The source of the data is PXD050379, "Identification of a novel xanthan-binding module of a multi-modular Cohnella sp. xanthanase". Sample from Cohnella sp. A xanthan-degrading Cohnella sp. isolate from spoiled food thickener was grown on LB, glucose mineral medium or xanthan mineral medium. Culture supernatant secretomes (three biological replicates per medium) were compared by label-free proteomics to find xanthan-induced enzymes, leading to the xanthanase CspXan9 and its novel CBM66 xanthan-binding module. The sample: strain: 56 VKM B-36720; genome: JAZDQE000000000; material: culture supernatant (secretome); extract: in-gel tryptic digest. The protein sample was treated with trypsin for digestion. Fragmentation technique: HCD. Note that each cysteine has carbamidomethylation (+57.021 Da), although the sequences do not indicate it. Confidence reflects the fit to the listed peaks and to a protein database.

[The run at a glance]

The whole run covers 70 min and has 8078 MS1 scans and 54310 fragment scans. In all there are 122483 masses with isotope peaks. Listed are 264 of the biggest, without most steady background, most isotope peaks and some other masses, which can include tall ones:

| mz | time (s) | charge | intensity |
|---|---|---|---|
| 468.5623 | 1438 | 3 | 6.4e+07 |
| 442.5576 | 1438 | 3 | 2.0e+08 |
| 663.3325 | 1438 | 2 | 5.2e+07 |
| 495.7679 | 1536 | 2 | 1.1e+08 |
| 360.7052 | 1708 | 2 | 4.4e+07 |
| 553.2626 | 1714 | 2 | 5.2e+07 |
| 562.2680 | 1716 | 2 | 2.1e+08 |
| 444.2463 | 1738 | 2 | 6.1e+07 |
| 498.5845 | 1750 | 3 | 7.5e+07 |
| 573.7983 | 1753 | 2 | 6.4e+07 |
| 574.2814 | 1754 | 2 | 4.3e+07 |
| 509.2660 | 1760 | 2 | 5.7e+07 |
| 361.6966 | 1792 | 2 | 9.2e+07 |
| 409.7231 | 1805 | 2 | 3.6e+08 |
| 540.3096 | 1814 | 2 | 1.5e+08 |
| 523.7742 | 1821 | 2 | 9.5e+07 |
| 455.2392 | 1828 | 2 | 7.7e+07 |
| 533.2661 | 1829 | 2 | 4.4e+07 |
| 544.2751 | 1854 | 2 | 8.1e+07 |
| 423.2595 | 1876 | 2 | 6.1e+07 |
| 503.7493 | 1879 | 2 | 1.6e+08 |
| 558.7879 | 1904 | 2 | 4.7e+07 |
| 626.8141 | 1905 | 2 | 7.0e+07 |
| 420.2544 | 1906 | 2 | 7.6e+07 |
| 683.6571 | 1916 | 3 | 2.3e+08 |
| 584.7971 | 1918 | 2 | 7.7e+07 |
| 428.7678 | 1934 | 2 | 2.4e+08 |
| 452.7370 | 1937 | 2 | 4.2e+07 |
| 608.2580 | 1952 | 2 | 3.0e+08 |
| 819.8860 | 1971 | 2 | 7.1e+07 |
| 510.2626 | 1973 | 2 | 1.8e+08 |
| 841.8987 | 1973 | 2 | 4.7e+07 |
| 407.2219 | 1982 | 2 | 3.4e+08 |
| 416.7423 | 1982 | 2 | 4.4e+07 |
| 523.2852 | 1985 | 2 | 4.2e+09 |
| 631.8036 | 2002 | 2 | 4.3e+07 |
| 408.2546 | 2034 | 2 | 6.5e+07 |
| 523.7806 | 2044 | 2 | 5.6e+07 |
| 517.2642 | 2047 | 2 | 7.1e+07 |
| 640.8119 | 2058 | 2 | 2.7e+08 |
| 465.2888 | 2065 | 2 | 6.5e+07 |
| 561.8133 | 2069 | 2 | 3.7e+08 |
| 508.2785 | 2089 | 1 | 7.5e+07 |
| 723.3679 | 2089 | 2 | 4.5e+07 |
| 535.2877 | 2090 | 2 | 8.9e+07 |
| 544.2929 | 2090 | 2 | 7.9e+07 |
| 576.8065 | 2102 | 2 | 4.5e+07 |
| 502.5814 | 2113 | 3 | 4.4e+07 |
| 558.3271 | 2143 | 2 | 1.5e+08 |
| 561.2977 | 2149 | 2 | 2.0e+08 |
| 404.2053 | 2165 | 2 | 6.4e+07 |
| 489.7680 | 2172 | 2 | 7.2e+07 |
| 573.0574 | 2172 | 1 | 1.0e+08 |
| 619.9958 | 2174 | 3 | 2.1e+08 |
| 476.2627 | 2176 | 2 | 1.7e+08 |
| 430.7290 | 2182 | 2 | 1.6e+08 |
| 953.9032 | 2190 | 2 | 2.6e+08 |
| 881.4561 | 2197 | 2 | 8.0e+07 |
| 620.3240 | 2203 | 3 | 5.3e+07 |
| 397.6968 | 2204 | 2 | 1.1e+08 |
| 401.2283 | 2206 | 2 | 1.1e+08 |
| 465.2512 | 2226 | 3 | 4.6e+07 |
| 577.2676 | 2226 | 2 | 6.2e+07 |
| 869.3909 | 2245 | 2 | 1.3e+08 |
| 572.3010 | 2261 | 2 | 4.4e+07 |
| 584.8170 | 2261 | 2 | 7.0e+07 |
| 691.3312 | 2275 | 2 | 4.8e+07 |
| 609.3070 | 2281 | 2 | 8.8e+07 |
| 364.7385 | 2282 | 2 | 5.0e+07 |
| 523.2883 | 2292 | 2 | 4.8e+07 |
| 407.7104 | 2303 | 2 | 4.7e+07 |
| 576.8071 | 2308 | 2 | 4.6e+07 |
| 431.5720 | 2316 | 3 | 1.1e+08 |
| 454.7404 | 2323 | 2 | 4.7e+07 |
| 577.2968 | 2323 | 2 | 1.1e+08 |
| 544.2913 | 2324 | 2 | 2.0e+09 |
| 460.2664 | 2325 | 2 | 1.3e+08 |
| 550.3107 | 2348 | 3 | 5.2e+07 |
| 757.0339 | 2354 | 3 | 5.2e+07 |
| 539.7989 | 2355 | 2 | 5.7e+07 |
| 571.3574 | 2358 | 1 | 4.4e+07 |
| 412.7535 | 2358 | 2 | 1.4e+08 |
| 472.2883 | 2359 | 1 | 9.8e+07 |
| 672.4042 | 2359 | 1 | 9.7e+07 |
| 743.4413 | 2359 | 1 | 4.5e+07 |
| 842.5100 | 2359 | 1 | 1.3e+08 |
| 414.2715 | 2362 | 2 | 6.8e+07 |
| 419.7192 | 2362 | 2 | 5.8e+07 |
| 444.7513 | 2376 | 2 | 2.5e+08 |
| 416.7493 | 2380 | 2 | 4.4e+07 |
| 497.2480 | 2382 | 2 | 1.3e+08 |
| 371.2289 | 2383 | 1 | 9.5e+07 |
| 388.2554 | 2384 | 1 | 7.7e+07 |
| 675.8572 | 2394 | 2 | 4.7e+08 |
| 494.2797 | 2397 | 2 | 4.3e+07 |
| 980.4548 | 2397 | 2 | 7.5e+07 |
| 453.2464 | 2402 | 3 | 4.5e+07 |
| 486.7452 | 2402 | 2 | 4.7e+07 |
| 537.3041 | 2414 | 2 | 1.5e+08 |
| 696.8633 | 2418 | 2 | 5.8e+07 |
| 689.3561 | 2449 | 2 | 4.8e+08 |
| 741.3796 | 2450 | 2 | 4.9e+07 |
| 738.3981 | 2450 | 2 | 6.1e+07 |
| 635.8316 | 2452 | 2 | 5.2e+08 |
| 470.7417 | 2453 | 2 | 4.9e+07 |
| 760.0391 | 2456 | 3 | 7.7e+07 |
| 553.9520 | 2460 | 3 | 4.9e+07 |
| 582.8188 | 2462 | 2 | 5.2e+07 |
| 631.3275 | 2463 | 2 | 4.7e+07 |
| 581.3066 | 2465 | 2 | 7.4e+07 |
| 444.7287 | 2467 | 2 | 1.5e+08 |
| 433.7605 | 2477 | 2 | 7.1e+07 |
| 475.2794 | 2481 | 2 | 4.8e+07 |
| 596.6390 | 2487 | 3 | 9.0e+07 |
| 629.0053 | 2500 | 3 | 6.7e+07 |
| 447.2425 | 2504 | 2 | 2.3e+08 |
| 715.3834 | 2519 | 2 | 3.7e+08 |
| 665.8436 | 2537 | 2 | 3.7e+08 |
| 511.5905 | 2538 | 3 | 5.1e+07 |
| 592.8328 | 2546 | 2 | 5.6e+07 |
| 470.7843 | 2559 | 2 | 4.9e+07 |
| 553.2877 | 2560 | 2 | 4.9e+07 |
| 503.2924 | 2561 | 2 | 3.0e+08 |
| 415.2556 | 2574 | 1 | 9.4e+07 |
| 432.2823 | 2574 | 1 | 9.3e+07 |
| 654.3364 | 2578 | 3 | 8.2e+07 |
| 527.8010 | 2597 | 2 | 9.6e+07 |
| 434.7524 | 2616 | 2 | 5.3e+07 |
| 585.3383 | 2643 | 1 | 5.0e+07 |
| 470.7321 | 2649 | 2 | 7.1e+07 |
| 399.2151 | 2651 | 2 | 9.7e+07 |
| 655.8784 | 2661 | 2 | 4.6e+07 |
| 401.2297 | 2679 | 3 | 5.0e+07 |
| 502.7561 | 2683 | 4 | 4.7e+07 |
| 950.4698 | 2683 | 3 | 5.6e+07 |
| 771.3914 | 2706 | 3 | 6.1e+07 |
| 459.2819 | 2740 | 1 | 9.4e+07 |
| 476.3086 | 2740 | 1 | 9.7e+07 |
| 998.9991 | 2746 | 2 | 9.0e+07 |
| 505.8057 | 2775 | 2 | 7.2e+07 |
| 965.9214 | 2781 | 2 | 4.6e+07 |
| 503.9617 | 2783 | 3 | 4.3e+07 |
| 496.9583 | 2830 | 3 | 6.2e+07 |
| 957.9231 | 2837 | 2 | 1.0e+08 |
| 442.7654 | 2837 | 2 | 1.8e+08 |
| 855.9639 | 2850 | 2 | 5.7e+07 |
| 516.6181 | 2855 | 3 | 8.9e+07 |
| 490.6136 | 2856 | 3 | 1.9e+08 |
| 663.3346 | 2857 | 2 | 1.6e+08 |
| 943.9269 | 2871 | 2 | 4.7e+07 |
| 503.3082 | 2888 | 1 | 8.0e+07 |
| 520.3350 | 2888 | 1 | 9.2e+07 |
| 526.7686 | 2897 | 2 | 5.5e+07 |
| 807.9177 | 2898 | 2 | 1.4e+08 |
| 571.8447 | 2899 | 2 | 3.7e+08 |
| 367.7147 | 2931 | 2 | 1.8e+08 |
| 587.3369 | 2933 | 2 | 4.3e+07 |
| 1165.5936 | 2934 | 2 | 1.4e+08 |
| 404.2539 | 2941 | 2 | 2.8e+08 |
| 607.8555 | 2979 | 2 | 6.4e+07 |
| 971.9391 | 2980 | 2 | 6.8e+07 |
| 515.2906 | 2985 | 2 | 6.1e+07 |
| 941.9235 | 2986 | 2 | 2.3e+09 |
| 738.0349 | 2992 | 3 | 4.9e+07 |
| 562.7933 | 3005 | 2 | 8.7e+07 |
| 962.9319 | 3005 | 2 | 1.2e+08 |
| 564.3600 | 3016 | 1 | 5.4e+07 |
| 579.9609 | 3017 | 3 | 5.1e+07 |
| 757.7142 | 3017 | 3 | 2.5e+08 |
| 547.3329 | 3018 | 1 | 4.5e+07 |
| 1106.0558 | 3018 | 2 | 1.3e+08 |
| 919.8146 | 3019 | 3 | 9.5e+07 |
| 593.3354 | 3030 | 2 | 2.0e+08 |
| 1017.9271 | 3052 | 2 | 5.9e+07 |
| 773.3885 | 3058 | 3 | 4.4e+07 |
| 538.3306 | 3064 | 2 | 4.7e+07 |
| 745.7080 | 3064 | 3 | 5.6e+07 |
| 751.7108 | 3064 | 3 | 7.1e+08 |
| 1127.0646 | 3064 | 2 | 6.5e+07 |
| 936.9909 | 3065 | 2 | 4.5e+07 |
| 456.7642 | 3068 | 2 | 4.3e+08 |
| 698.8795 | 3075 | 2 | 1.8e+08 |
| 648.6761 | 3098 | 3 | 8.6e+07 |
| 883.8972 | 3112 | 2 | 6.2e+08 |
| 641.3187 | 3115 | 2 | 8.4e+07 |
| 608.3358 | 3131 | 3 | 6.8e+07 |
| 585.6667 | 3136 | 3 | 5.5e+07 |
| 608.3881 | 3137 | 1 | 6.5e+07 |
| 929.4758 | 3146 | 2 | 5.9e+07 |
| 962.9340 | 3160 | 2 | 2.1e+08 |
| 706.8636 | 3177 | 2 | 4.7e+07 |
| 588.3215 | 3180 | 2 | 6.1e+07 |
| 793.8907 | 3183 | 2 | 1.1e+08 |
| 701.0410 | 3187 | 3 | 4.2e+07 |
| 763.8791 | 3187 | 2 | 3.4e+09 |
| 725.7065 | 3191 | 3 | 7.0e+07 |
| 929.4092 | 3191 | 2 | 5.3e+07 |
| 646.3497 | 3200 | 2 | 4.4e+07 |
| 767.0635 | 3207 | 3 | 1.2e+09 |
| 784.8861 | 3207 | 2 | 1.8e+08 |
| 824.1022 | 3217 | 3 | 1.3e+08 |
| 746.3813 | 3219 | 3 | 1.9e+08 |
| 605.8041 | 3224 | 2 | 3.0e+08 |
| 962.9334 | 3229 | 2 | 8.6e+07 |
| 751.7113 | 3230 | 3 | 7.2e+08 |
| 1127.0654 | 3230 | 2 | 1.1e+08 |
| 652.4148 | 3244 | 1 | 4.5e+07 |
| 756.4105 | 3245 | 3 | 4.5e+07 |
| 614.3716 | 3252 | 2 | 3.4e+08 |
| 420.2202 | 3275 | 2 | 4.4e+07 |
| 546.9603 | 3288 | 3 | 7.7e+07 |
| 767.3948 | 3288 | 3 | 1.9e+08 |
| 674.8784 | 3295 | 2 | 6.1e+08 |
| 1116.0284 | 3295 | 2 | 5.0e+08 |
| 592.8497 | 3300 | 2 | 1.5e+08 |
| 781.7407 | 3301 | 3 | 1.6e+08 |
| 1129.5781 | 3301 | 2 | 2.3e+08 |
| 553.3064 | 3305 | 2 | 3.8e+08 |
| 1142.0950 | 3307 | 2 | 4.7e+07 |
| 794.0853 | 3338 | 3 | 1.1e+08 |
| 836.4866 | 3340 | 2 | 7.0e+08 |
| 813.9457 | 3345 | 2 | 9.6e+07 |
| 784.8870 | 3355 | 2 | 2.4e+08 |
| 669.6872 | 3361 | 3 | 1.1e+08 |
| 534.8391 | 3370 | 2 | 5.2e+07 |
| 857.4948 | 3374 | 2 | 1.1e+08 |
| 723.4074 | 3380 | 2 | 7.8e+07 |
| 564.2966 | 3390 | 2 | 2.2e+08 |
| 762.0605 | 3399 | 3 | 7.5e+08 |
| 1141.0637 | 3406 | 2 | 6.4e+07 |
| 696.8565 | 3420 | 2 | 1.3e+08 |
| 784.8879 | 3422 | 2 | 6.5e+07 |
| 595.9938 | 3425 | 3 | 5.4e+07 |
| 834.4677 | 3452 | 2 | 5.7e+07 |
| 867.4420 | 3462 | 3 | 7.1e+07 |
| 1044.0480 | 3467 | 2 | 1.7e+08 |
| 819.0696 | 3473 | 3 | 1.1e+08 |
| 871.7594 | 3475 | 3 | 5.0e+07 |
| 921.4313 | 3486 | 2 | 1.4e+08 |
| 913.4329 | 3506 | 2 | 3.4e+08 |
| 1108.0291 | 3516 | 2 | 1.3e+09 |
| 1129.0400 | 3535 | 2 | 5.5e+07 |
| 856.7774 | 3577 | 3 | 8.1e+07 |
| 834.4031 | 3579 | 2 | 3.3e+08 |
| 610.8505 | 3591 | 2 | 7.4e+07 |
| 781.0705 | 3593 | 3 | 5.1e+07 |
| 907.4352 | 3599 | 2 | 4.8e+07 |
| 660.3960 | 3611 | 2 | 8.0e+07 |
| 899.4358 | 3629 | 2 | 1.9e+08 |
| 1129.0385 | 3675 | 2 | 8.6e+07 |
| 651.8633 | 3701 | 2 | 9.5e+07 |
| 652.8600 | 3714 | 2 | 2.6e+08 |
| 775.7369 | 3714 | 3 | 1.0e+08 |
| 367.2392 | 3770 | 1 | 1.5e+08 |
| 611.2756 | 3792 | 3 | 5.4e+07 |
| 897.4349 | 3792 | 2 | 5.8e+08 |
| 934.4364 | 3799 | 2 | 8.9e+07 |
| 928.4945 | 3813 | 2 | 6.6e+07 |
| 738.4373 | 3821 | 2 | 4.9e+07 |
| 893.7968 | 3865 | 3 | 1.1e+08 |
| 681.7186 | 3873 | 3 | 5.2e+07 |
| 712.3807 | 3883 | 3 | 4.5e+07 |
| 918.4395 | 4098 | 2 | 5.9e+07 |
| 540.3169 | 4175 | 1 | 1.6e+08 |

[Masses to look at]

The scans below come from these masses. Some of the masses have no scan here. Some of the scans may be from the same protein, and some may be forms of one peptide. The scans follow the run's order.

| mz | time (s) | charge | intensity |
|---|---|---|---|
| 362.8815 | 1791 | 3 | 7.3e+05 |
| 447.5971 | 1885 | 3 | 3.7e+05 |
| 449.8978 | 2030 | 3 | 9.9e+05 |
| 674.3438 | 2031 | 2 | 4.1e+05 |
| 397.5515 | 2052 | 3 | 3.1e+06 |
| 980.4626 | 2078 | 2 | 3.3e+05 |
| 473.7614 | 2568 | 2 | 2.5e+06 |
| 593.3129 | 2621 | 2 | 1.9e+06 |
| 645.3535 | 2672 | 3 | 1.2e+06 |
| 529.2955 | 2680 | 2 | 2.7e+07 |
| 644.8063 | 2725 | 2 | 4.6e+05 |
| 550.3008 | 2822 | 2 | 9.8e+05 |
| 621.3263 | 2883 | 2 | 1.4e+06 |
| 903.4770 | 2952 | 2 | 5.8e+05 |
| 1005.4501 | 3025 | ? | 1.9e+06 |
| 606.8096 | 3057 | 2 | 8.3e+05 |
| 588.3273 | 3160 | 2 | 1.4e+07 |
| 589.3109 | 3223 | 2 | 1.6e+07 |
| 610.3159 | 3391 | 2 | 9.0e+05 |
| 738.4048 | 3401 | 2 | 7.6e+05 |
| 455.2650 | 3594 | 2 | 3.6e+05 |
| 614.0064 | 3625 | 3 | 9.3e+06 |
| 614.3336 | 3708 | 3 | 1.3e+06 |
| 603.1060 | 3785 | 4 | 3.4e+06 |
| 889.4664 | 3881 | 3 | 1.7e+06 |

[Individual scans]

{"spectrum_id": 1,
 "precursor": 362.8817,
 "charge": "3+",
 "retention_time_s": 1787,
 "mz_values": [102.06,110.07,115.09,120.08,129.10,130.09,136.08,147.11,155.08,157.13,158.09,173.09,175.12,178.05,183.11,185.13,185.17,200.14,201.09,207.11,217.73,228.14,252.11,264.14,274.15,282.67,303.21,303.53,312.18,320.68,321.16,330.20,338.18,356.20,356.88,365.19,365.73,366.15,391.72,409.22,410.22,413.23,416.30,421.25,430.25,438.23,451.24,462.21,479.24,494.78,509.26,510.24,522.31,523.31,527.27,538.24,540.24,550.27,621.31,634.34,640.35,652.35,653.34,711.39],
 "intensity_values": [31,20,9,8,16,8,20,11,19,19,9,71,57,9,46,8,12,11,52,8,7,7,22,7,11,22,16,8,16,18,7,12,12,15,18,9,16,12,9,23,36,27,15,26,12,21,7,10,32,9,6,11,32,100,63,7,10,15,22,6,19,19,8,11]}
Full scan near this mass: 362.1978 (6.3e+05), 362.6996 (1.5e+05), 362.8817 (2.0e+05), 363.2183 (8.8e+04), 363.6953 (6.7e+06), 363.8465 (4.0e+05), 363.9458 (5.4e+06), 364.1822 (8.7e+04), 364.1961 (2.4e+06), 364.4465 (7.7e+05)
Best hit: QVESNLIKR
How sure: 0.99
From: Protein translocase subunit SecY (secY, A0ABT6T9B1, Cohnella hashimotonis)
Annotated peaks: 175.12 -> y1; 303.21 -> y2; 416.30 -> y3; 365.73 -> y6(2+); 430.25 -> y7(2+); 228.14 -> b2; 158.09 -> y1-17; 421.25 -> y7-18(2+); 540.24 -> b5-18; 200.14 -> a2; 356.88 -> prec-18(3+); 102.06 -> imm. E

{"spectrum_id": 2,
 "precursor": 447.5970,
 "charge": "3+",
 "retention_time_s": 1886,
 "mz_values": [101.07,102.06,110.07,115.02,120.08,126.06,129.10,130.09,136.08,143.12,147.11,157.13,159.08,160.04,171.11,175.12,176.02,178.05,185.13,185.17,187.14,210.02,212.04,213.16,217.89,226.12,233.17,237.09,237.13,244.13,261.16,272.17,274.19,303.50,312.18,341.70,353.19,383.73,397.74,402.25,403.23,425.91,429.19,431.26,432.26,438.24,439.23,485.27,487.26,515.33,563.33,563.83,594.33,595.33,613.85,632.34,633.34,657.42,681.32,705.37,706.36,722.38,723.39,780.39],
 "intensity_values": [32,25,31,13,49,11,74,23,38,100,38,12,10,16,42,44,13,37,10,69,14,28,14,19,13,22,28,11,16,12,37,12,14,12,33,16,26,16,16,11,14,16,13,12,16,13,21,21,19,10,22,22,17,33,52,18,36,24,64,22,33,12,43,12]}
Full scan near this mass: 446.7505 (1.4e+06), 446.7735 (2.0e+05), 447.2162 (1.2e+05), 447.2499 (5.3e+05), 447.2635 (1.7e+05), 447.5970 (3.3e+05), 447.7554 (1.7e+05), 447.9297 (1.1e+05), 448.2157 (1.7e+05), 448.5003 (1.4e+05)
Best hit: LTERPQIVAANK with an M+1 precursor
How sure: 0.85
From: GTPase Obg (obgE, A0ABT6TDG5, Cohnella hashimotonis)
Annotated peaks: 147.11 -> y1; 261.16 -> y2; 403.23 -> y4; 563.33 -> y10(2+); 613.85 -> y11(2+); 129.10 -> y1-18; 130.09 -> y1-17; 244.13 -> y2-17; 485.27 -> y5-17; 187.14 -> a2; 101.07 -> imm. Q; 102.06 -> imm. E; 563.83 -> y10(2+) iso1

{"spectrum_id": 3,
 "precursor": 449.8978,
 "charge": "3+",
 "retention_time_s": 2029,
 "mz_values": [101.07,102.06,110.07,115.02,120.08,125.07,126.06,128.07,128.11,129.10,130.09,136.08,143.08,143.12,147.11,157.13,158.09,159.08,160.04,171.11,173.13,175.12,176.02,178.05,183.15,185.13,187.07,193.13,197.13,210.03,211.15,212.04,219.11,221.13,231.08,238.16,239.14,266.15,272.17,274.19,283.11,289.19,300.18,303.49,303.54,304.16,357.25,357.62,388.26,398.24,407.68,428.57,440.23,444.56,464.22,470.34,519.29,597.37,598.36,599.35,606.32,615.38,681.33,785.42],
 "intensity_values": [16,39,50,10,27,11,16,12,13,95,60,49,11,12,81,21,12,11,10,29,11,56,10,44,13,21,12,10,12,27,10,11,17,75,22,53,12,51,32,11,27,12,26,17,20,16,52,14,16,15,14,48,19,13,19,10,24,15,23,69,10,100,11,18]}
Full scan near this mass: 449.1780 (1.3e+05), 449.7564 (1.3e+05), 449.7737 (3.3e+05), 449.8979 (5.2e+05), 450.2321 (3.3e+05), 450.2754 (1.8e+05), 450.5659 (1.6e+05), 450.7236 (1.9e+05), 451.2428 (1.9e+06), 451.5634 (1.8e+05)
Best hit: M(ox)YGGQSTHIPLK
How sure: 0.90
From: Protein translocase subunit SecY (secY, A0ABT6T9B1, Cohnella hashimotonis)
Annotated peaks: 147.11 -> y1; 357.25 -> y3; 470.34 -> y4; 398.24 -> y7(2+); 519.29 -> y10(2+); 129.10 -> y1-18; 130.09 -> y1-17; 283.11 -> a2; 428.57 -> prec-64(3+); 101.07 -> imm. Q; 110.07 -> imm. H; 136.08 -> imm. Y

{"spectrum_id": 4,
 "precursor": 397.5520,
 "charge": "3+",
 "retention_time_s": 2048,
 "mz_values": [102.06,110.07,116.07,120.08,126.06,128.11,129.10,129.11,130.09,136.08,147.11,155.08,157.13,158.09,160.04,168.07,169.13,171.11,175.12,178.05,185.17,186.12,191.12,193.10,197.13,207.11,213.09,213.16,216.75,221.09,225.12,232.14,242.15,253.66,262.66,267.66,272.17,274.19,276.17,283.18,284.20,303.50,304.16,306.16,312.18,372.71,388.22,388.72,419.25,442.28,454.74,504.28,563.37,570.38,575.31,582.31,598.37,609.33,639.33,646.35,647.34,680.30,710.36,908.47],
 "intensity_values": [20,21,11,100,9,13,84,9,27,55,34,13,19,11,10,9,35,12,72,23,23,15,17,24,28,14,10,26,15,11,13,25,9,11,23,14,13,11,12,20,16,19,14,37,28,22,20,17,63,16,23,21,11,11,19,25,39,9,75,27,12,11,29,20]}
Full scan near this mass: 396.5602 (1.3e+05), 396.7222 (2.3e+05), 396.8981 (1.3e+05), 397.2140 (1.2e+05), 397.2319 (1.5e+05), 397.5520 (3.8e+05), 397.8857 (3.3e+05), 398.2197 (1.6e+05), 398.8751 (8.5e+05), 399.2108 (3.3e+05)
Best hit: PGKPTAGYLMR
How sure: 0.99
From: Protein translocase subunit SecY (secY, A0ABT6T9B1, Cohnella hashimotonis)
Annotated peaks: 175.12 -> y1; 306.16 -> y2; 419.25 -> y3; 582.31 -> y4; 639.33 -> y5; 710.36 -> y6; 908.47 -> y8; 454.74 -> y8(2+); 155.08 -> b2; 283.18 -> b3; 609.33 -> b7; 158.09 -> y1-17; 232.14 -> b5-18(2+); 267.66 -> b6-18(2+); 129.11 -> imm. R; 136.08 -> imm. Y

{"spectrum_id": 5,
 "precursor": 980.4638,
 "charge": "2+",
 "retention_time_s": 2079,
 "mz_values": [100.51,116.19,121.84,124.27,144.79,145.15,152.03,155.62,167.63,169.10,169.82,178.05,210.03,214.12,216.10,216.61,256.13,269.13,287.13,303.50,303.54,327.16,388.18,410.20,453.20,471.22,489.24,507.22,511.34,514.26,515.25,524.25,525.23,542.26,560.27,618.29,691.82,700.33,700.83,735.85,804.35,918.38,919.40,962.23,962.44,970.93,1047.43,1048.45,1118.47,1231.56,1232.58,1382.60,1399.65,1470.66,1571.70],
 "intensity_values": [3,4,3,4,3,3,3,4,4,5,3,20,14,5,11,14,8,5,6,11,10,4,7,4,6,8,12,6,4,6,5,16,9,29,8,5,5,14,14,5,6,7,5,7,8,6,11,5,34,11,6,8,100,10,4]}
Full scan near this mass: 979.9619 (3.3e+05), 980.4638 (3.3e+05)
Best hit: SSVNTAPAIAENGEEGQER with an M+1 precursor
How sure: 0.99
From: a variant or close relative of GTPase Obg (obgE, A0ABT6TDG5, Cohnella hashimotonis)
Annotated peaks: 618.29 -> y5; 804.35 -> y7; 918.38 -> y8; 1047.43 -> y9; 1118.47 -> y10; 1231.56 -> y11; 1399.65 -> y13; 700.33 -> y13(2+); 735.85 -> y14(2+); 1571.70 -> y15; 388.18 -> b4; 489.24 -> b5; 560.27 -> b6; 1470.66 -> b15; 287.13 -> y2-17; 1382.60 -> y13-17; 691.82 -> y13-17(2+); 256.13 -> b3-18; 471.22 -> b5-18; 542.26 -> b6-18; 169.10 -> int AP; 214.12 -> int VN; 216.10 -> int NT; 700.83 -> y13(2+) iso1

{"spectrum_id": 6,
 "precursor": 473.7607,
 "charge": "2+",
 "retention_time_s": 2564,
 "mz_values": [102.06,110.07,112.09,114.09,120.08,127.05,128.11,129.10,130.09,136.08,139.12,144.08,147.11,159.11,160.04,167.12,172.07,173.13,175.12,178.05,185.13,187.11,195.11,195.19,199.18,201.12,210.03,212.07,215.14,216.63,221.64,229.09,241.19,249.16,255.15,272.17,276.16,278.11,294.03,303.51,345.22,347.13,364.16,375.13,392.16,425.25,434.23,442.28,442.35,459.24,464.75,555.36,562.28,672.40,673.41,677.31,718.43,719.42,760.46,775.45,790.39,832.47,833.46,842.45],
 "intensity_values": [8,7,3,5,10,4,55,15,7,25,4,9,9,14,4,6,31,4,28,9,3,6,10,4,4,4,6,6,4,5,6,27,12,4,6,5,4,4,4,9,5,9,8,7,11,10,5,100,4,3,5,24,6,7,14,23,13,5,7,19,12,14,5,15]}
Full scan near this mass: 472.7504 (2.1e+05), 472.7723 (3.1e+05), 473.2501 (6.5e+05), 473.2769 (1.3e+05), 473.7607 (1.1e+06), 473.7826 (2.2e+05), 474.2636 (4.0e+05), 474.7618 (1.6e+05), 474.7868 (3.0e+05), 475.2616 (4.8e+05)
Best hit: NGGYIPGIR
How sure: 0.99
From: Protein translocase subunit SecY (secY, A0ABT6T9B1, Cohnella hashimotonis)
Annotated peaks: 175.12 -> y1; 345.22 -> y3; 442.28 -> y4; 221.64 -> y4(2+); 555.36 -> y5; 718.43 -> y6; 775.45 -> y7; 832.47 -> y8; 172.07 -> b2; 229.09 -> b3; 392.16 -> b4; 425.25 -> y4-17; 212.07 -> b3-17; 375.13 -> b4-17; 144.08 -> a2; 364.16 -> a4; 464.75 -> prec-18(2+); 278.11 -> int GGY; 112.09 -> imm. R-17; 136.08 -> imm. Y

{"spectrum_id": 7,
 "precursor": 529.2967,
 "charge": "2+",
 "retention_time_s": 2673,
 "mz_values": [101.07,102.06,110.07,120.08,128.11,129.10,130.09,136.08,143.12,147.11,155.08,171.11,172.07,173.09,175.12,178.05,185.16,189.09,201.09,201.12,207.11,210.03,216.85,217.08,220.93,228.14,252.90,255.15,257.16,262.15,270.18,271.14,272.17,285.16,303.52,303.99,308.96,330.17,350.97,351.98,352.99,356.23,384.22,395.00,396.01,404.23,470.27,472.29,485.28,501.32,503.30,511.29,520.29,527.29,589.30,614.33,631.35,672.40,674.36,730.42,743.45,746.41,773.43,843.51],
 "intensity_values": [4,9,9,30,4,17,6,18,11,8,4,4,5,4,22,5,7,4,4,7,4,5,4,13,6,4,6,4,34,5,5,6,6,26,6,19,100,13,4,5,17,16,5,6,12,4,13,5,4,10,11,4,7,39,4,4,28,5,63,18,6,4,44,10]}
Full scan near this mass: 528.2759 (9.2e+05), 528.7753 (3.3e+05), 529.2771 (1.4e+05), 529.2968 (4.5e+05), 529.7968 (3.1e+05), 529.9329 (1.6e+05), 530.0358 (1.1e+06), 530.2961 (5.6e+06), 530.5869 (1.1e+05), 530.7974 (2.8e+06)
Best hit: GGGIVFGPTPR
How sure: 0.99
From: a variant or close relative of Large ribosomal subunit protein uL4 (rplD, A0ABT6T980, Cohnella hashimotonis)
Annotated peaks: 175.12 -> y1; 272.17 -> y2; 470.27 -> y4; 527.29 -> y5; 674.36 -> y6; 773.43 -> y7; 172.07 -> b3; 285.16 -> b4; 384.22 -> b5; 255.15 -> y2-17; 257.16 -> a4; 356.23 -> a5; 520.29 -> prec-18(2+); 228.14 -> int GGI; 270.18 -> int GIV; 120.08 -> imm. F

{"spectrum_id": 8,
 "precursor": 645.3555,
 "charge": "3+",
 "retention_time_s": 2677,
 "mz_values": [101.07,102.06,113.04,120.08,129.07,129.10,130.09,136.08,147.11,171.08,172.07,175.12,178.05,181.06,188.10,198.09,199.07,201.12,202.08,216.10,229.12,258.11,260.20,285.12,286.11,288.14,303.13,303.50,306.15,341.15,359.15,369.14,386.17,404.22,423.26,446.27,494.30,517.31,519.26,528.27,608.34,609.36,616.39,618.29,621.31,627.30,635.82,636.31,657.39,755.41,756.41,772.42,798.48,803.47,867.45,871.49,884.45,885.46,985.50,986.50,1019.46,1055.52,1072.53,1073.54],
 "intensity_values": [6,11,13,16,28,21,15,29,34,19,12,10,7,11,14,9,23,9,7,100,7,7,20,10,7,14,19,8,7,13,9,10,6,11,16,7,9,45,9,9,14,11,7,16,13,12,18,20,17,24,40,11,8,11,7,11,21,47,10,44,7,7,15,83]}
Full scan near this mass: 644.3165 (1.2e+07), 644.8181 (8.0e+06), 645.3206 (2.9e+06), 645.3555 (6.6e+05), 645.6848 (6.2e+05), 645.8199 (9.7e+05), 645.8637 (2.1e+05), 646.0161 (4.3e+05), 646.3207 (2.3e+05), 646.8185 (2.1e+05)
Best hit: KALVVTADYENNVALSAR
How sure: 0.90
From: Large ribosomal subunit protein uL4 (rplD, A0ABT6T980, Cohnella hashimotonis)
Annotated peaks: 175.12 -> y1; 446.27 -> y4; 517.31 -> y5; 616.39 -> y6; 798.48 -> b8; 1073.54 -> b10-17; 102.06 -> imm. E; 136.08 -> imm. Y

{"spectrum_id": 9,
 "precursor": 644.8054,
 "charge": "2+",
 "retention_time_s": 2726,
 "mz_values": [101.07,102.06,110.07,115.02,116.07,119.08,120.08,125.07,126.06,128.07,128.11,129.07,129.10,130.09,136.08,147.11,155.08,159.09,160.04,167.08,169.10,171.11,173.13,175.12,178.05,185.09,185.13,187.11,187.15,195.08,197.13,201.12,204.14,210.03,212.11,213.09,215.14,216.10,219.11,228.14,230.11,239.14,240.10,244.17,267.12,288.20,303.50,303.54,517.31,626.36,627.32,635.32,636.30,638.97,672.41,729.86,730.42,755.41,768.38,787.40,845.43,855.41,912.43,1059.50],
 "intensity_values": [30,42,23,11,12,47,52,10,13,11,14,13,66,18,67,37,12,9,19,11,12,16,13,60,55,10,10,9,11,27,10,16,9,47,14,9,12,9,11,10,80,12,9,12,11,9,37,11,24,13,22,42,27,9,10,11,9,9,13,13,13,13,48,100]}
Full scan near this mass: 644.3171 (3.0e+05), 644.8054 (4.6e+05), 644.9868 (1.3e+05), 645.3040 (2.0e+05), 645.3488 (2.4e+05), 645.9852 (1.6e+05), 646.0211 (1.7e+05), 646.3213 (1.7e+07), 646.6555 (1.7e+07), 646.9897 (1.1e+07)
Best hit: TQFGSYEAVMR
How sure: 0.95
From: GTPase Obg (obgE, A0ABT6TDG5, Cohnella hashimotonis)
Annotated peaks: 175.12 -> y1; 768.38 -> y6; 855.41 -> y7; 912.43 -> y8; 1059.50 -> y9; 230.11 -> b2; 212.11 -> b2-18; 213.09 -> b2-17; 101.07 -> imm. Q; 102.06 -> imm. E; 120.08 -> imm. F; 136.08 -> imm. Y

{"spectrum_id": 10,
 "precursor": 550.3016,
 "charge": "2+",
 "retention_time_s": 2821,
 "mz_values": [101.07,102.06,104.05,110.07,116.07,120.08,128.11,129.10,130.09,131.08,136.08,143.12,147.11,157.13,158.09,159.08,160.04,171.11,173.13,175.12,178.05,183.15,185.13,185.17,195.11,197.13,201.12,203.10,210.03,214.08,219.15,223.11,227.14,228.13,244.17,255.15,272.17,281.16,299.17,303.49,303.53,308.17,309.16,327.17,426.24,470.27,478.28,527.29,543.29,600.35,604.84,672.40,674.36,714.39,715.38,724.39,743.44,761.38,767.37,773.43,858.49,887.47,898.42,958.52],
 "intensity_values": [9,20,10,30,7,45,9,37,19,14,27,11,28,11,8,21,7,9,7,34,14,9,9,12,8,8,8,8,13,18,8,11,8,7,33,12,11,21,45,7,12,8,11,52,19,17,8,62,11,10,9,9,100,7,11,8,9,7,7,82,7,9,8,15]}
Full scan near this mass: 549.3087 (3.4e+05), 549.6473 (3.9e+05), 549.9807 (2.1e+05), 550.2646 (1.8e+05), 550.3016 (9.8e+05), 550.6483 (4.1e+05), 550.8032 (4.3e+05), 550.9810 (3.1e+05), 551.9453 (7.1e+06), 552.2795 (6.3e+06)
Compared with scan 7, this peptide measures about 42.01 Da heavier. The peaks in common include that scan's y1, y4, y5, y6 and y7. Shifted by that mass: that scan's b3 to 214.08, b4 to 327.17, b5 to 426.24.
Best hit: (ac)-GGGIVFGPTPR
How sure: 0.80
From: a variant or close relative of Large ribosomal subunit protein uL4 (rplD, A0ABT6T980, Cohnella hashimotonis), if the peptide is right
Annotated peaks: 175.12 -> y1; 470.27 -> y4; 527.29 -> y5; 674.36 -> y6; 773.43 -> y7; 214.08 -> b3; 327.17 -> b4; 426.24 -> b5; 158.09 -> y1-17; 255.15 -> y2-17; 309.16 -> b4-18; 299.17 -> a4; 143.12 -> int GI-28; 171.11 -> int GI; 228.13 -> int GGI; 120.08 -> imm. F

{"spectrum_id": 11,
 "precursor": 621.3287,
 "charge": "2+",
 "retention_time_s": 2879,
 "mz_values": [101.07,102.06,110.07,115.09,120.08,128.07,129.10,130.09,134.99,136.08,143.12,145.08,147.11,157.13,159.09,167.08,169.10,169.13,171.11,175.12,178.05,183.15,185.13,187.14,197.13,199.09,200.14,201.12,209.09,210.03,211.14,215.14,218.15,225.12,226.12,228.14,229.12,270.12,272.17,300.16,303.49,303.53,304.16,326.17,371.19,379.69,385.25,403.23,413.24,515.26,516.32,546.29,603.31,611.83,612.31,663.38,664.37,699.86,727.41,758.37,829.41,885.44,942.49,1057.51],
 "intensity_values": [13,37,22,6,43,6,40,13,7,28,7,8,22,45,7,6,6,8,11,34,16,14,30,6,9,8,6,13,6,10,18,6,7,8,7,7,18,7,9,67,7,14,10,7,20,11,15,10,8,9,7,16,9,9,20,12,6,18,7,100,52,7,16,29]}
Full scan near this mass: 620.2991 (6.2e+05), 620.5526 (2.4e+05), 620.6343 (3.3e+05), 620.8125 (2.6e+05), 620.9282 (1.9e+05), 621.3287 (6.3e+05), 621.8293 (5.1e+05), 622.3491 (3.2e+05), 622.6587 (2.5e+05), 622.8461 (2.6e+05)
Best hit: ALDIAPDIEER
How sure: 0.99
From: Nucleoside hydrolase (KB449_10015, A0ABT6TEN3, Cohnella hashimotonis)
Annotated peaks: 175.12 -> y1; 304.16 -> y2; 546.29 -> y4; 758.37 -> y6; 379.69 -> y6(2+); 829.41 -> y7; 942.49 -> y8; 1057.51 -> y9; 185.13 -> b2; 300.16 -> b3; 413.24 -> b4; 157.13 -> a2; 385.25 -> a4; 612.31 -> prec-18(2+); 169.10 -> int AP; 201.12 -> int LD-28; 229.12 -> int LD; 326.17 -> int PDI; 102.06 -> imm. E

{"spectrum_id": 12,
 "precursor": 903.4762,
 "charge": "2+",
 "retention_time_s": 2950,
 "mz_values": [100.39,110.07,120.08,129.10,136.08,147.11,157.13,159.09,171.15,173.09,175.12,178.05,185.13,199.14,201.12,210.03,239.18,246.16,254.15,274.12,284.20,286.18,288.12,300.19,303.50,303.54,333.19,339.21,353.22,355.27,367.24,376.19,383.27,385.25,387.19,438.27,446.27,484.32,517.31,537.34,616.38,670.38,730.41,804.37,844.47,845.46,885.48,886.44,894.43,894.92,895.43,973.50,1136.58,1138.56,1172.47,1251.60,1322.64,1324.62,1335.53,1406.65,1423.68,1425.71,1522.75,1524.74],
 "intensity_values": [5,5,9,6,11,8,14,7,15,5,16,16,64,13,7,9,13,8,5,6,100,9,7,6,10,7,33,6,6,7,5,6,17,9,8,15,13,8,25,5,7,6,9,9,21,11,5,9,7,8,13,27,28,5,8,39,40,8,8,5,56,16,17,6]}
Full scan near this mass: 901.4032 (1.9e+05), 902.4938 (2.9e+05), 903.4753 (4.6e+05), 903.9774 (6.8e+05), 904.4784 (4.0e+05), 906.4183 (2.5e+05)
Against scan 8, the neutral mass is about 128.11 Da lighter. Shared peaks include that scan's y1, y4, y5 and y6. Shifted by that mass: scan 8's b8 to 670.38 (b7 here).
Best hit: ALVVTADYENNVALSAR
How sure: 0.99
From: Large ribosomal subunit protein uL4 (rplD, A0ABT6T980, Cohnella hashimotonis)
Annotated peaks: 175.12 -> y1; 246.16 -> y2; 333.19 -> y3; 446.27 -> y4; 517.31 -> y5; 616.38 -> y6; 730.41 -> y7; 844.47 -> y8; 973.50 -> y9; 1136.58 -> y10; 1251.60 -> y11; 1322.64 -> y12; 1423.68 -> y13; 1522.75 -> y14; 185.13 -> b2; 284.20 -> b3; 383.27 -> b4; 484.32 -> b5; 670.38 -> b7; 1406.65 -> y13-17; 537.34 -> b6-18; 157.13 -> a2; 355.27 -> a4; 171.15 -> int VV-28; 173.09 -> int TA; 199.14 -> int VV; 201.12 -> int VT; 288.12 -> int TAD; 300.19 -> int VVT; 387.19 -> int VTAD; 136.08 -> imm. Y

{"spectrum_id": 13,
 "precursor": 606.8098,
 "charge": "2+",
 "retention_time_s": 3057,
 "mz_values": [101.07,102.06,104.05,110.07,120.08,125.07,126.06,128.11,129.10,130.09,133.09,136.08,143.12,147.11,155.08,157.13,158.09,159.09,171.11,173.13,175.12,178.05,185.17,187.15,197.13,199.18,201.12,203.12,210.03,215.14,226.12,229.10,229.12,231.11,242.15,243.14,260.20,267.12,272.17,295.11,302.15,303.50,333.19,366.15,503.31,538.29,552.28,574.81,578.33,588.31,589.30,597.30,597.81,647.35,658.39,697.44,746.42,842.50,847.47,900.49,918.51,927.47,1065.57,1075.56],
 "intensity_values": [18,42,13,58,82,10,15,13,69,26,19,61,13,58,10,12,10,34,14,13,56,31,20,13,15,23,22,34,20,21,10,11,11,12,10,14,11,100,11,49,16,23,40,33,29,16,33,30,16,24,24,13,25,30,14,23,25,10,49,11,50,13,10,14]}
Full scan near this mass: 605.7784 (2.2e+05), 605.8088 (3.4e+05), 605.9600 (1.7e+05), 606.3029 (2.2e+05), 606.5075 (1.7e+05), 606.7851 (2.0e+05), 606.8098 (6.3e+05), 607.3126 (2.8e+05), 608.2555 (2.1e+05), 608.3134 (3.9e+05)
Best hit: M(ox)FATVSNIWK
How sure: 0.99
From: Protein translocase subunit SecY (secY, A0ABT6T9B1, Cohnella hashimotonis)
Annotated peaks: 147.11 -> y1; 333.19 -> y2; 647.35 -> y5; 746.42 -> y6; 847.47 -> y7; 918.51 -> y8; 1065.57 -> y9; 295.11 -> b2; 366.15 -> b3; 129.10 -> y1-18; 130.09 -> y1-17; 900.49 -> y8-18; 231.11 -> b2-64; 302.15 -> b3-64; 589.30 -> b6-64; 267.12 -> a2; 574.81 -> prec-64(2+); 597.81 -> prec-18(2+); 104.05 -> imm. M; 120.08 -> imm. F; 159.09 -> imm. W

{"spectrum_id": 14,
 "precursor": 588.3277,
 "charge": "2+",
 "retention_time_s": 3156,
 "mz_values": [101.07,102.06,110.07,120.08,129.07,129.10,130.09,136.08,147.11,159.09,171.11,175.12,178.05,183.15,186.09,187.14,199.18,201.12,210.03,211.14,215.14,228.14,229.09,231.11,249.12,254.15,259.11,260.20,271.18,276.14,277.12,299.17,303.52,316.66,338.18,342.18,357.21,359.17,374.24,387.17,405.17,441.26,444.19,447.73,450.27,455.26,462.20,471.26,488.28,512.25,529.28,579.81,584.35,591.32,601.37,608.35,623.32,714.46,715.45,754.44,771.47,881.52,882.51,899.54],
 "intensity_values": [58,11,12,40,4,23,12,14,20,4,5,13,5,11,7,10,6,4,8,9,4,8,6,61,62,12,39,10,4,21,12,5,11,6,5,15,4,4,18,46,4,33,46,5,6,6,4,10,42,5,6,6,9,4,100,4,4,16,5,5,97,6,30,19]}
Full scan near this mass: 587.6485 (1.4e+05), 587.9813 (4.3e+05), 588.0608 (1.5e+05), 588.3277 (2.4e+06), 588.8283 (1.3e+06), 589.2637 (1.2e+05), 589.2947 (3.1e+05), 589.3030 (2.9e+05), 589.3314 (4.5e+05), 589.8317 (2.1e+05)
Best hit: EFQGILNNLK
How sure: 0.99
From: Large ribosomal subunit protein uL4 (rplD, A0ABT6T980, Cohnella hashimotonis)
Annotated peaks: 147.11 -> y1; 260.20 -> y2; 374.24 -> y3; 488.28 -> y4; 601.37 -> y5; 714.46 -> y6; 771.47 -> y7; 899.54 -> y8; 450.27 -> y8(2+); 277.12 -> b2; 405.17 -> b3; 462.20 -> b4; 129.10 -> y1-18; 130.09 -> y1-17; 357.21 -> y3-17; 471.26 -> y4-17; 754.44 -> y7-17; 882.51 -> y8-17; 259.11 -> b2-18; 387.17 -> b3-18; 444.19 -> b4-18; 102.06 -> a1; 249.12 -> a2; 579.81 -> prec-17(2+); 171.11 -> int GI; 186.09 -> int QG; 228.14 -> int LN; 229.09 -> int NN; 276.14 -> int FQ; 299.17 -> int QGI; 342.18 -> int LNN; 455.26 -> int ILNN; 101.07 -> imm. Q; 120.08 -> imm. F

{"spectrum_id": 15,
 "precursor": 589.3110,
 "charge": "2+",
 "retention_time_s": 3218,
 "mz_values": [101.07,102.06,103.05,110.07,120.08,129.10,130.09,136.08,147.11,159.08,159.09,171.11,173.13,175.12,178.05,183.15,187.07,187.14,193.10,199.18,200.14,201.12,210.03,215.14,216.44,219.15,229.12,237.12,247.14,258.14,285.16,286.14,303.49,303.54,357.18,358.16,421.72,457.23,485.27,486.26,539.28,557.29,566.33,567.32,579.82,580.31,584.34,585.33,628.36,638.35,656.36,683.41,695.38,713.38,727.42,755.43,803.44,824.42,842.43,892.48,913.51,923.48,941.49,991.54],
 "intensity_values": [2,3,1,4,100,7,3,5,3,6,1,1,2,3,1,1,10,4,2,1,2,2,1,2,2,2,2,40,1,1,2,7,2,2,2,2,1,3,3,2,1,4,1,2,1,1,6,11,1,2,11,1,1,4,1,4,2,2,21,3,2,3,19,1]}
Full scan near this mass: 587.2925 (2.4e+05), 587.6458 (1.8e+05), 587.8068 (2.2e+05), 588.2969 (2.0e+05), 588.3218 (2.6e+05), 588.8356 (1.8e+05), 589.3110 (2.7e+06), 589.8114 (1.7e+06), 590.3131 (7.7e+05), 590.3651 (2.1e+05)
Best hit: DAVAKVEEVFA
How sure: 0.99
From: Large ribosomal subunit protein uL4 (rplD, A0ABT6T980, Cohnella hashimotonis)
Annotated peaks: 237.12 -> y2; 892.48 -> y8; 991.54 -> y9; 187.07 -> b2; 286.14 -> b3; 357.18 -> b4; 485.27 -> b5; 584.34 -> b6; 713.38 -> b7; 842.43 -> b8; 421.72 -> b8(2+); 941.49 -> b9; 803.44 -> y7-18; 566.33 -> b6-18; 824.42 -> b8-18; 923.48 -> b9-18; 159.08 -> a2; 258.14 -> a3; 913.51 -> a9; 171.11 -> int AV; 200.14 -> int AK; 201.12 -> int VE-28; 219.15 -> int VF-28; 229.12 -> int VE; 247.14 -> int VF; 358.16 -> int VEE; 457.23 -> int VEEV; 486.26 -> int KVEE; 102.06 -> imm. E; 120.08 -> imm. F

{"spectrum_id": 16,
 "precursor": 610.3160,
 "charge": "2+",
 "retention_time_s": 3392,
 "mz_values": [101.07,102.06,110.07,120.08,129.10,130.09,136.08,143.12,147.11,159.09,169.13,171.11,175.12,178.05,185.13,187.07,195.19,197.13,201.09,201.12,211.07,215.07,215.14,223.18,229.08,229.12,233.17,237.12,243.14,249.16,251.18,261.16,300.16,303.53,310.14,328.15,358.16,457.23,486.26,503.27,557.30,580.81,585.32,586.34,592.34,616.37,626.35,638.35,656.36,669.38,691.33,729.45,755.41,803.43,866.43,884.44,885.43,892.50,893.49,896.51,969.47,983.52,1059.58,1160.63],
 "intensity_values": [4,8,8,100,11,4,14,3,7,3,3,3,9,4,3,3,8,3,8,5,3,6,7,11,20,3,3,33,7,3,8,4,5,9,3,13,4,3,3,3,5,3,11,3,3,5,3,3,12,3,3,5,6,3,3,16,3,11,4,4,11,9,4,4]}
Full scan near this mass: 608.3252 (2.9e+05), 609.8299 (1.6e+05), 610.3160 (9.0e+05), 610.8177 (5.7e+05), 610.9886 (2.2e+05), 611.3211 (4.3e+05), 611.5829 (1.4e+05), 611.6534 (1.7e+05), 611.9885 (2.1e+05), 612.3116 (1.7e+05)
Relative to scan 15, this peptide measures about 42.01 Da heavier. Recurring here: that scan's y2. Shifted by that mass: that scan's b2 to 229.08, b3 to 328.15, b6 to 626.35, b8 to 884.44.
Best hit: (ac)-DAVAKVEEVFA
How sure: 0.85
From: Large ribosomal subunit protein uL4 (rplD, A0ABT6T980, Cohnella hashimotonis)
Annotated peaks: 237.12 -> y2; 229.08 -> b2; 328.15 -> b3; 626.35 -> b6; 884.44 -> b8; 803.43 -> y7-18; 211.07 -> b2-18; 310.14 -> b3-18; 866.43 -> b8-18; 201.09 -> a2; 300.16 -> a3; 143.12 -> int AV-28; 171.11 -> int AV; 201.12 -> int VE-28; 229.12 -> int VE; 358.16 -> int VEE; 486.26 -> int KVEE; 102.06 -> imm. E; 120.08 -> imm. F

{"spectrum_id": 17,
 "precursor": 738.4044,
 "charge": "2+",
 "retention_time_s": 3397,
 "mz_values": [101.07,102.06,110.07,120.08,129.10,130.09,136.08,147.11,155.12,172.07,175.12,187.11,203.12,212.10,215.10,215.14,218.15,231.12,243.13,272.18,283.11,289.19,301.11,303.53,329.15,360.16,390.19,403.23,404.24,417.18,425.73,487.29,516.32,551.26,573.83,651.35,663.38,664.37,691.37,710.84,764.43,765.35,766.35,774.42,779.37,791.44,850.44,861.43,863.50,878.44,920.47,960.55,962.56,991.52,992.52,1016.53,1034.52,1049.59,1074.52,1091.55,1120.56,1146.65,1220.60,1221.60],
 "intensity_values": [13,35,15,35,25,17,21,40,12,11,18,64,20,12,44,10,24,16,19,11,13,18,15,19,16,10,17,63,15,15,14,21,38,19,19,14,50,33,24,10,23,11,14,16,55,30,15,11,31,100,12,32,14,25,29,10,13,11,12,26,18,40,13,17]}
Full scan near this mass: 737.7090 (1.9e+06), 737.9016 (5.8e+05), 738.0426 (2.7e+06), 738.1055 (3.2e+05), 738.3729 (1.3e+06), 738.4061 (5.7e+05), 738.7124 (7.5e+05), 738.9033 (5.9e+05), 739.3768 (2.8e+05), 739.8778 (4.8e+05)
Best hit: DVNPSVVLNNLYK with an M+1 precursor
How sure: 0.90
From: DNA gyrase subunit A (gyrA, A0ABT6TTE2, Cohnella hashimotonis)
Annotated peaks: 147.11 -> y1; 651.35 -> y5; 764.43 -> y6; 863.50 -> y7; 962.56 -> y8; 1049.59 -> y9; 1146.65 -> y10; 573.83 -> y10(2+); 215.10 -> b2; 329.15 -> b3; 129.10 -> y1-18; 130.09 -> y1-17; 920.47 -> b9-18; 1034.52 -> b10-18; 187.11 -> a2; 136.08 -> imm. Y
Probably co-isolated: LGEHNIDVLEGNEQFINAAK, charge 3, m/z 737.71; its peaks: 218.15 -> y2; 289.19 -> y3; 403.23 -> y4; 516.32 -> y5; 551.26 -> b5; 663.38 -> y6; 779.37 -> b7; 791.44 -> y7; 878.44 -> b8; 991.52 -> b9; 1091.55 -> y10; 1120.56 -> b10; 1220.60 -> y11

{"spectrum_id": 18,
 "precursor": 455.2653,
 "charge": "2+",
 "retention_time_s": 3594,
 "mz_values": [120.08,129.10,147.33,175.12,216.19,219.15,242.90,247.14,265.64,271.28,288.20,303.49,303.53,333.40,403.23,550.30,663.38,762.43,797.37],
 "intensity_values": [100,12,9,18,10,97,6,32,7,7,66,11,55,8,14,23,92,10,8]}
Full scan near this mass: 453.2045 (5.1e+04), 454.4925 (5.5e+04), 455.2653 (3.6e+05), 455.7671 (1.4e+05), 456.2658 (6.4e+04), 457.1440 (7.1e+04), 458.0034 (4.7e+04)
Best hit: FVLFDLR
How sure: 0.98
From: Iron ABC transporter permease (KB449_00230, A0ABT6TAL8, Cohnella hashimotonis)
Annotated peaks: 175.12 -> y1; 288.20 -> y2; 403.23 -> y3; 550.30 -> y4; 663.38 -> y5; 247.14 -> b2; 219.15 -> a2; 120.08 -> imm. F

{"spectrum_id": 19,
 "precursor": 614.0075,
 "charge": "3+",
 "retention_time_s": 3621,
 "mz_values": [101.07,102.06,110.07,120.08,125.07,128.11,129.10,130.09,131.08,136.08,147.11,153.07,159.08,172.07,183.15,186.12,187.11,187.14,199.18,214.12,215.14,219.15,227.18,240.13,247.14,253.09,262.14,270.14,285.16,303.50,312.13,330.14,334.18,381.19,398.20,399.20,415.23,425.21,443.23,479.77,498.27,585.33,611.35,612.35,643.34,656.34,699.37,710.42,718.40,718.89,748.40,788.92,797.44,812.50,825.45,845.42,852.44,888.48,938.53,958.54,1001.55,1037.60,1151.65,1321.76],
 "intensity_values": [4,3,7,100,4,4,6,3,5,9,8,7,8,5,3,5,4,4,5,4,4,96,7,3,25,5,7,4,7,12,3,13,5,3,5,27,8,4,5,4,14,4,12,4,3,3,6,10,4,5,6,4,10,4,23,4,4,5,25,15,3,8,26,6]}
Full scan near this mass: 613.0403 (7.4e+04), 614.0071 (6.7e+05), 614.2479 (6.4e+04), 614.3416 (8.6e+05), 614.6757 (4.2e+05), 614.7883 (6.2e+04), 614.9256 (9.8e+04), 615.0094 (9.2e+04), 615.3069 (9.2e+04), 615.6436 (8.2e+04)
Best hit: FVSANGINVLDVLVHDK
How sure: 0.99
From: Large ribosomal subunit protein uL4 (rplD, A0ABT6T980, Cohnella hashimotonis)
Annotated peaks: 147.11 -> y1; 262.14 -> y2; 399.20 -> y3; 498.27 -> y4; 611.35 -> y5; 710.42 -> y6; 825.45 -> y7; 938.53 -> y8; 1037.60 -> y9; 1151.65 -> y10; 1321.76 -> y12; 718.40 -> y13(2+); 797.44 -> y15(2+); 247.14 -> b2; 334.18 -> b3; 129.10 -> y1-18; 130.09 -> y1-17; 381.19 -> y3-18; 788.92 -> y15-17(2+); 219.15 -> a2; 131.08 -> int SA-28; 159.08 -> int SA; 172.07 -> int NG; 186.12 -> int NV-28; 187.11 -> int VS; 214.12 -> int NV; 253.09 -> int HD; 285.16 -> int NGI; 330.14 -> int SANG; 110.07 -> imm. H; 120.08 -> imm. F

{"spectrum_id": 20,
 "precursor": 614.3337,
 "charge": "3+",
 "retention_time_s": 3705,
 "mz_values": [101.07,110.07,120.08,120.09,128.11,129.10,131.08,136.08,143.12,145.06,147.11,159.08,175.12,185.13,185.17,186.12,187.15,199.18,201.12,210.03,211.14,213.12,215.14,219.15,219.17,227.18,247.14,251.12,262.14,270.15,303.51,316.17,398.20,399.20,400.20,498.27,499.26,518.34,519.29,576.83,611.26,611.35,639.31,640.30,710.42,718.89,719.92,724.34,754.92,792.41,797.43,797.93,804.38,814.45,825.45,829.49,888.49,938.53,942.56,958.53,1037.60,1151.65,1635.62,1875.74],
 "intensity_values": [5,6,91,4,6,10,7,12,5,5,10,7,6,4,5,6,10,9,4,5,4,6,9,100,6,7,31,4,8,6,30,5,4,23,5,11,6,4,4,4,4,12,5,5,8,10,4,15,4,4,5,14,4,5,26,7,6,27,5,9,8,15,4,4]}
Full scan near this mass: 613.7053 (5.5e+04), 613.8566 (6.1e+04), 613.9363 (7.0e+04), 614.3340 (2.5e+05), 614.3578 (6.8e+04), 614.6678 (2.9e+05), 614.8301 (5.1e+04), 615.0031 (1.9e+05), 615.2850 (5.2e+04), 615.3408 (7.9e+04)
Against scan 19, this peptide measures about 0.98 Da heavier. Shared peaks include scan 19's y3, y4, y5, y6, y7, y8, y9 and y10. Moved by the same mass, divided by the ion's charge: scan 19's y13(2+) to 718.89, y15(2+) to 797.93.
Best hit: FVSAN(deam)GINVLDVLVHDK
How sure: 0.95
From: Large ribosomal subunit protein uL4 (rplD, A0ABT6T980, Cohnella hashimotonis)
Annotated peaks: 147.11 -> y1; 262.14 -> y2; 399.20 -> y3; 498.27 -> y4; 611.35 -> y5; 710.42 -> y6; 825.45 -> y7; 938.53 -> y8; 1037.60 -> y9; 1151.65 -> y10; 718.89 -> y13(2+); 797.93 -> y15(2+); 247.14 -> b2; 129.10 -> y1-18; 316.17 -> b3-18; 219.15 -> a2; 131.08 -> int SA-28; 159.08 -> int SA; 110.07 -> imm. H; 120.08 -> imm. F

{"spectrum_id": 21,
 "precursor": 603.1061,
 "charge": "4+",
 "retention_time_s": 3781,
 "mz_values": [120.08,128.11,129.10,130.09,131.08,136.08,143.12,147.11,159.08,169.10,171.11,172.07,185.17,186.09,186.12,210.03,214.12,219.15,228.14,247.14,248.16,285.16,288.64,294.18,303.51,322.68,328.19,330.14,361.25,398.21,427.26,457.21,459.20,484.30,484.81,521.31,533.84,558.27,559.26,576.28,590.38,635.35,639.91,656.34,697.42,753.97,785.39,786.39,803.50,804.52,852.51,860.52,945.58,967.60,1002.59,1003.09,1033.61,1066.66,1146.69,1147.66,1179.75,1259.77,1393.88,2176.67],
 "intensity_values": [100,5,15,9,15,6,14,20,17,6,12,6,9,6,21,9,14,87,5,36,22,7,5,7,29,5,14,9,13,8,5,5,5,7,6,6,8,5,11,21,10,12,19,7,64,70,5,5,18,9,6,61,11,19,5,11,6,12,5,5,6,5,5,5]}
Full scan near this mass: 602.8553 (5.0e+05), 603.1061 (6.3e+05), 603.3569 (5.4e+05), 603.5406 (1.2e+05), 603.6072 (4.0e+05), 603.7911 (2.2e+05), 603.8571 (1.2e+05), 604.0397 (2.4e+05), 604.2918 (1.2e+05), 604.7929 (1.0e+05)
Best hit: FVSANGINVLDVLVHDKLIITK with an M+1 precursor
How sure: 0.99
From: Large ribosomal subunit protein uL4 (rplD, A0ABT6T980, Cohnella hashimotonis)
Annotated peaks: 147.11 -> y1; 248.16 -> y2; 361.25 -> y3; 967.60 -> y8; 484.30 -> y8(2+); 1066.66 -> y9; 533.84 -> y9(2+); 1179.75 -> y10; 590.38 -> y10(2+); 639.91 -> y11(2+); 697.42 -> y12(2+); 753.97 -> y13(2+); 803.50 -> y14(2+); 860.52 -> y15(2+); 945.58 -> y17(2+); 1002.59 -> y18(2+); 247.14 -> b2; 576.28 -> b6; 129.10 -> y1-18; 130.09 -> y1-17; 558.27 -> b6-18; 559.26 -> b6-17; 785.39 -> b8-18; 786.39 -> b8-17; 219.15 -> a2; 131.08 -> int SA-28; 143.12 -> int GI-28; 159.08 -> int SA; 171.11 -> int GI; 172.07 -> int NG; 186.09 -> int AN; 186.12 -> int NV-28; 214.12 -> int NV; 228.14 -> int IN; 285.16 -> int NGI; 328.19 -> int VLD; 330.14 -> int SANG; 427.26 -> int VLDV; 120.08 -> imm. F; 1003.09 -> y18(2+) iso1

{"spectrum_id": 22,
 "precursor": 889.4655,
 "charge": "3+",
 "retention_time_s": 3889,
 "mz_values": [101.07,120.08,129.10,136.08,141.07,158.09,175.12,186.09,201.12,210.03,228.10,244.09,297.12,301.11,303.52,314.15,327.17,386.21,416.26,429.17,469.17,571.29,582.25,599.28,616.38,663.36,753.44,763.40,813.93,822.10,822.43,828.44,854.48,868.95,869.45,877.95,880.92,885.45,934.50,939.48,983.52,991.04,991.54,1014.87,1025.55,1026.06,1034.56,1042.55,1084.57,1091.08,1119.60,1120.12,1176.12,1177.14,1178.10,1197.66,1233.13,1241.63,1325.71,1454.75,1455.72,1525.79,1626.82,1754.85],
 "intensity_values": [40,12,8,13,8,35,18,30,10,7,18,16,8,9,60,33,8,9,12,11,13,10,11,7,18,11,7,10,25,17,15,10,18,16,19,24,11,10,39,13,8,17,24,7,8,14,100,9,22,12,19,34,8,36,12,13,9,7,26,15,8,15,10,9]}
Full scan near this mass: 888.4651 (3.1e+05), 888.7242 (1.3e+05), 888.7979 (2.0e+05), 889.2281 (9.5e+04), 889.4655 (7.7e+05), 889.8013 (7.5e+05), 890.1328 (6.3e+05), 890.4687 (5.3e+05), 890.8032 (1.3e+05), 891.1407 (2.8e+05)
Best hit: NAQDGISLIQTAEGALTETHSILQR
How sure: 0.75
Annotated peaks: 175.12 -> y1; 416.26 -> y3; 616.38 -> y5; 753.44 -> y6; 854.48 -> y7; 983.52 -> y8; 1084.57 -> y9; 1197.66 -> y10; 1325.71 -> y12; 663.36 -> y12(2+); 1454.75 -> y13; 1525.79 -> y14; 763.40 -> y14(2+); 1626.82 -> y15; 813.93 -> y15(2+); 877.95 -> y16(2+); 934.50 -> y17(2+); 991.04 -> y18(2+); 1034.56 -> y19(2+); 1091.08 -> y20(2+); 1119.60 -> y21(2+); 1177.14 -> y22(2+); 186.09 -> b2; 314.15 -> b3; 429.17 -> b4; 599.28 -> b6; 868.95 -> y16-18(2+); 869.45 -> y16-17(2+); 1025.55 -> y19-18(2+); 1026.06 -> y19-17(2+); 297.12 -> b3-17; 469.17 -> b5-17; 582.25 -> b6-17; 158.09 -> a2; 571.29 -> a6; 201.12 -> int IS; 244.09 -> int QD; 301.11 -> int QDG; 101.07 -> imm. Q; 991.54 -> y18(2+) iso1

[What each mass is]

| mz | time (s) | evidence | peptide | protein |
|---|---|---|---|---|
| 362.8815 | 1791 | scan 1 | QVESNLIKR | secY |
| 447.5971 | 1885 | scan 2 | LTERPQIVAANK with an M+1 precursor | obgE |
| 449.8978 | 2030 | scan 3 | M(ox)YGGQSTHIPLK | secY |
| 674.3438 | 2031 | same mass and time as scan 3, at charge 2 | M(ox)YGGQSTHIPLK | secY |
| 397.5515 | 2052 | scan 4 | PGKPTAGYLMR | secY |
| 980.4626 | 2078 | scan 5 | SSVNTAPAIAENGEEGQER with an M+1 precursor | a variant or close relative of obgE |
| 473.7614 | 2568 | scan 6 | NGGYIPGIR | secY |
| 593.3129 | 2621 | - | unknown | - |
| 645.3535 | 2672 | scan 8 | KALVVTADYENNVALSAR | rplD |
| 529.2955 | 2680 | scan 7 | GGGIVFGPTPR | a variant or close relative of rplD |
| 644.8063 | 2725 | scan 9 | TQFGSYEAVMR | obgE |
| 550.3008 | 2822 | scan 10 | (ac)-GGGIVFGPTPR (uncertain) | a variant or close relative of rplD, if the peptide is right |
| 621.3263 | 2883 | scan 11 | ALDIAPDIEER | Nucleoside hydrolase (A0ABT6TEN3) |
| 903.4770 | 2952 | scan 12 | ALVVTADYENNVALSAR | rplD |
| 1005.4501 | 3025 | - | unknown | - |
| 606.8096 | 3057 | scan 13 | M(ox)FATVSNIWK | secY |
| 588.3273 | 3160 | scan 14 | EFQGILNNLK | rplD |
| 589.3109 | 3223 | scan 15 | DAVAKVEEVFA | rplD |
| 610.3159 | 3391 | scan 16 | (ac)-DAVAKVEEVFA | rplD |
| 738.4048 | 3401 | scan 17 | DVNPSVVLNNLYK with an M+1 precursor | gyrA |
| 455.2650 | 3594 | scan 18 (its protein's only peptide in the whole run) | FVLFDLR | Iron ABC transporter permease (A0ABT6TAL8) (rests on one peptide) |
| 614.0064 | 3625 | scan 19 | FVSANGINVLDVLVHDK | rplD |
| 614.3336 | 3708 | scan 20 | FVSAN(deam)GINVLDVLVHDK | rplD |
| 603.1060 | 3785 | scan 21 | FVSANGINVLDVLVHDKLIITK with an M+1 precursor | rplD |
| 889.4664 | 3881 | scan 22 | NAQDGISLIQTAEGALTETHSILQR (uncertain) | - |

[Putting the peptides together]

- Scans 1, 3, 4, 6 and 13: 5 peptides of Protein translocase subunit SecY (secY, A0ABT6T9B1, Cohnella hashimotonis). These scans cover residues 1-10, 255-266, 344-363 and 416-424 of its 432 residues.
- Scans 2, 5 and 9: 3 peptides of GTPase Obg (obgE, A0ABT6TDG5, Cohnella hashimotonis) or of its close relatives.
- Scans 7, 8, 12, 14, 15, 16, 19, 20 and 21: 7 peptides of Large ribosomal subunit protein uL4 (rplD, A0ABT6T980, Cohnella hashimotonis) or of its close relatives. Scan 10 may belong here too.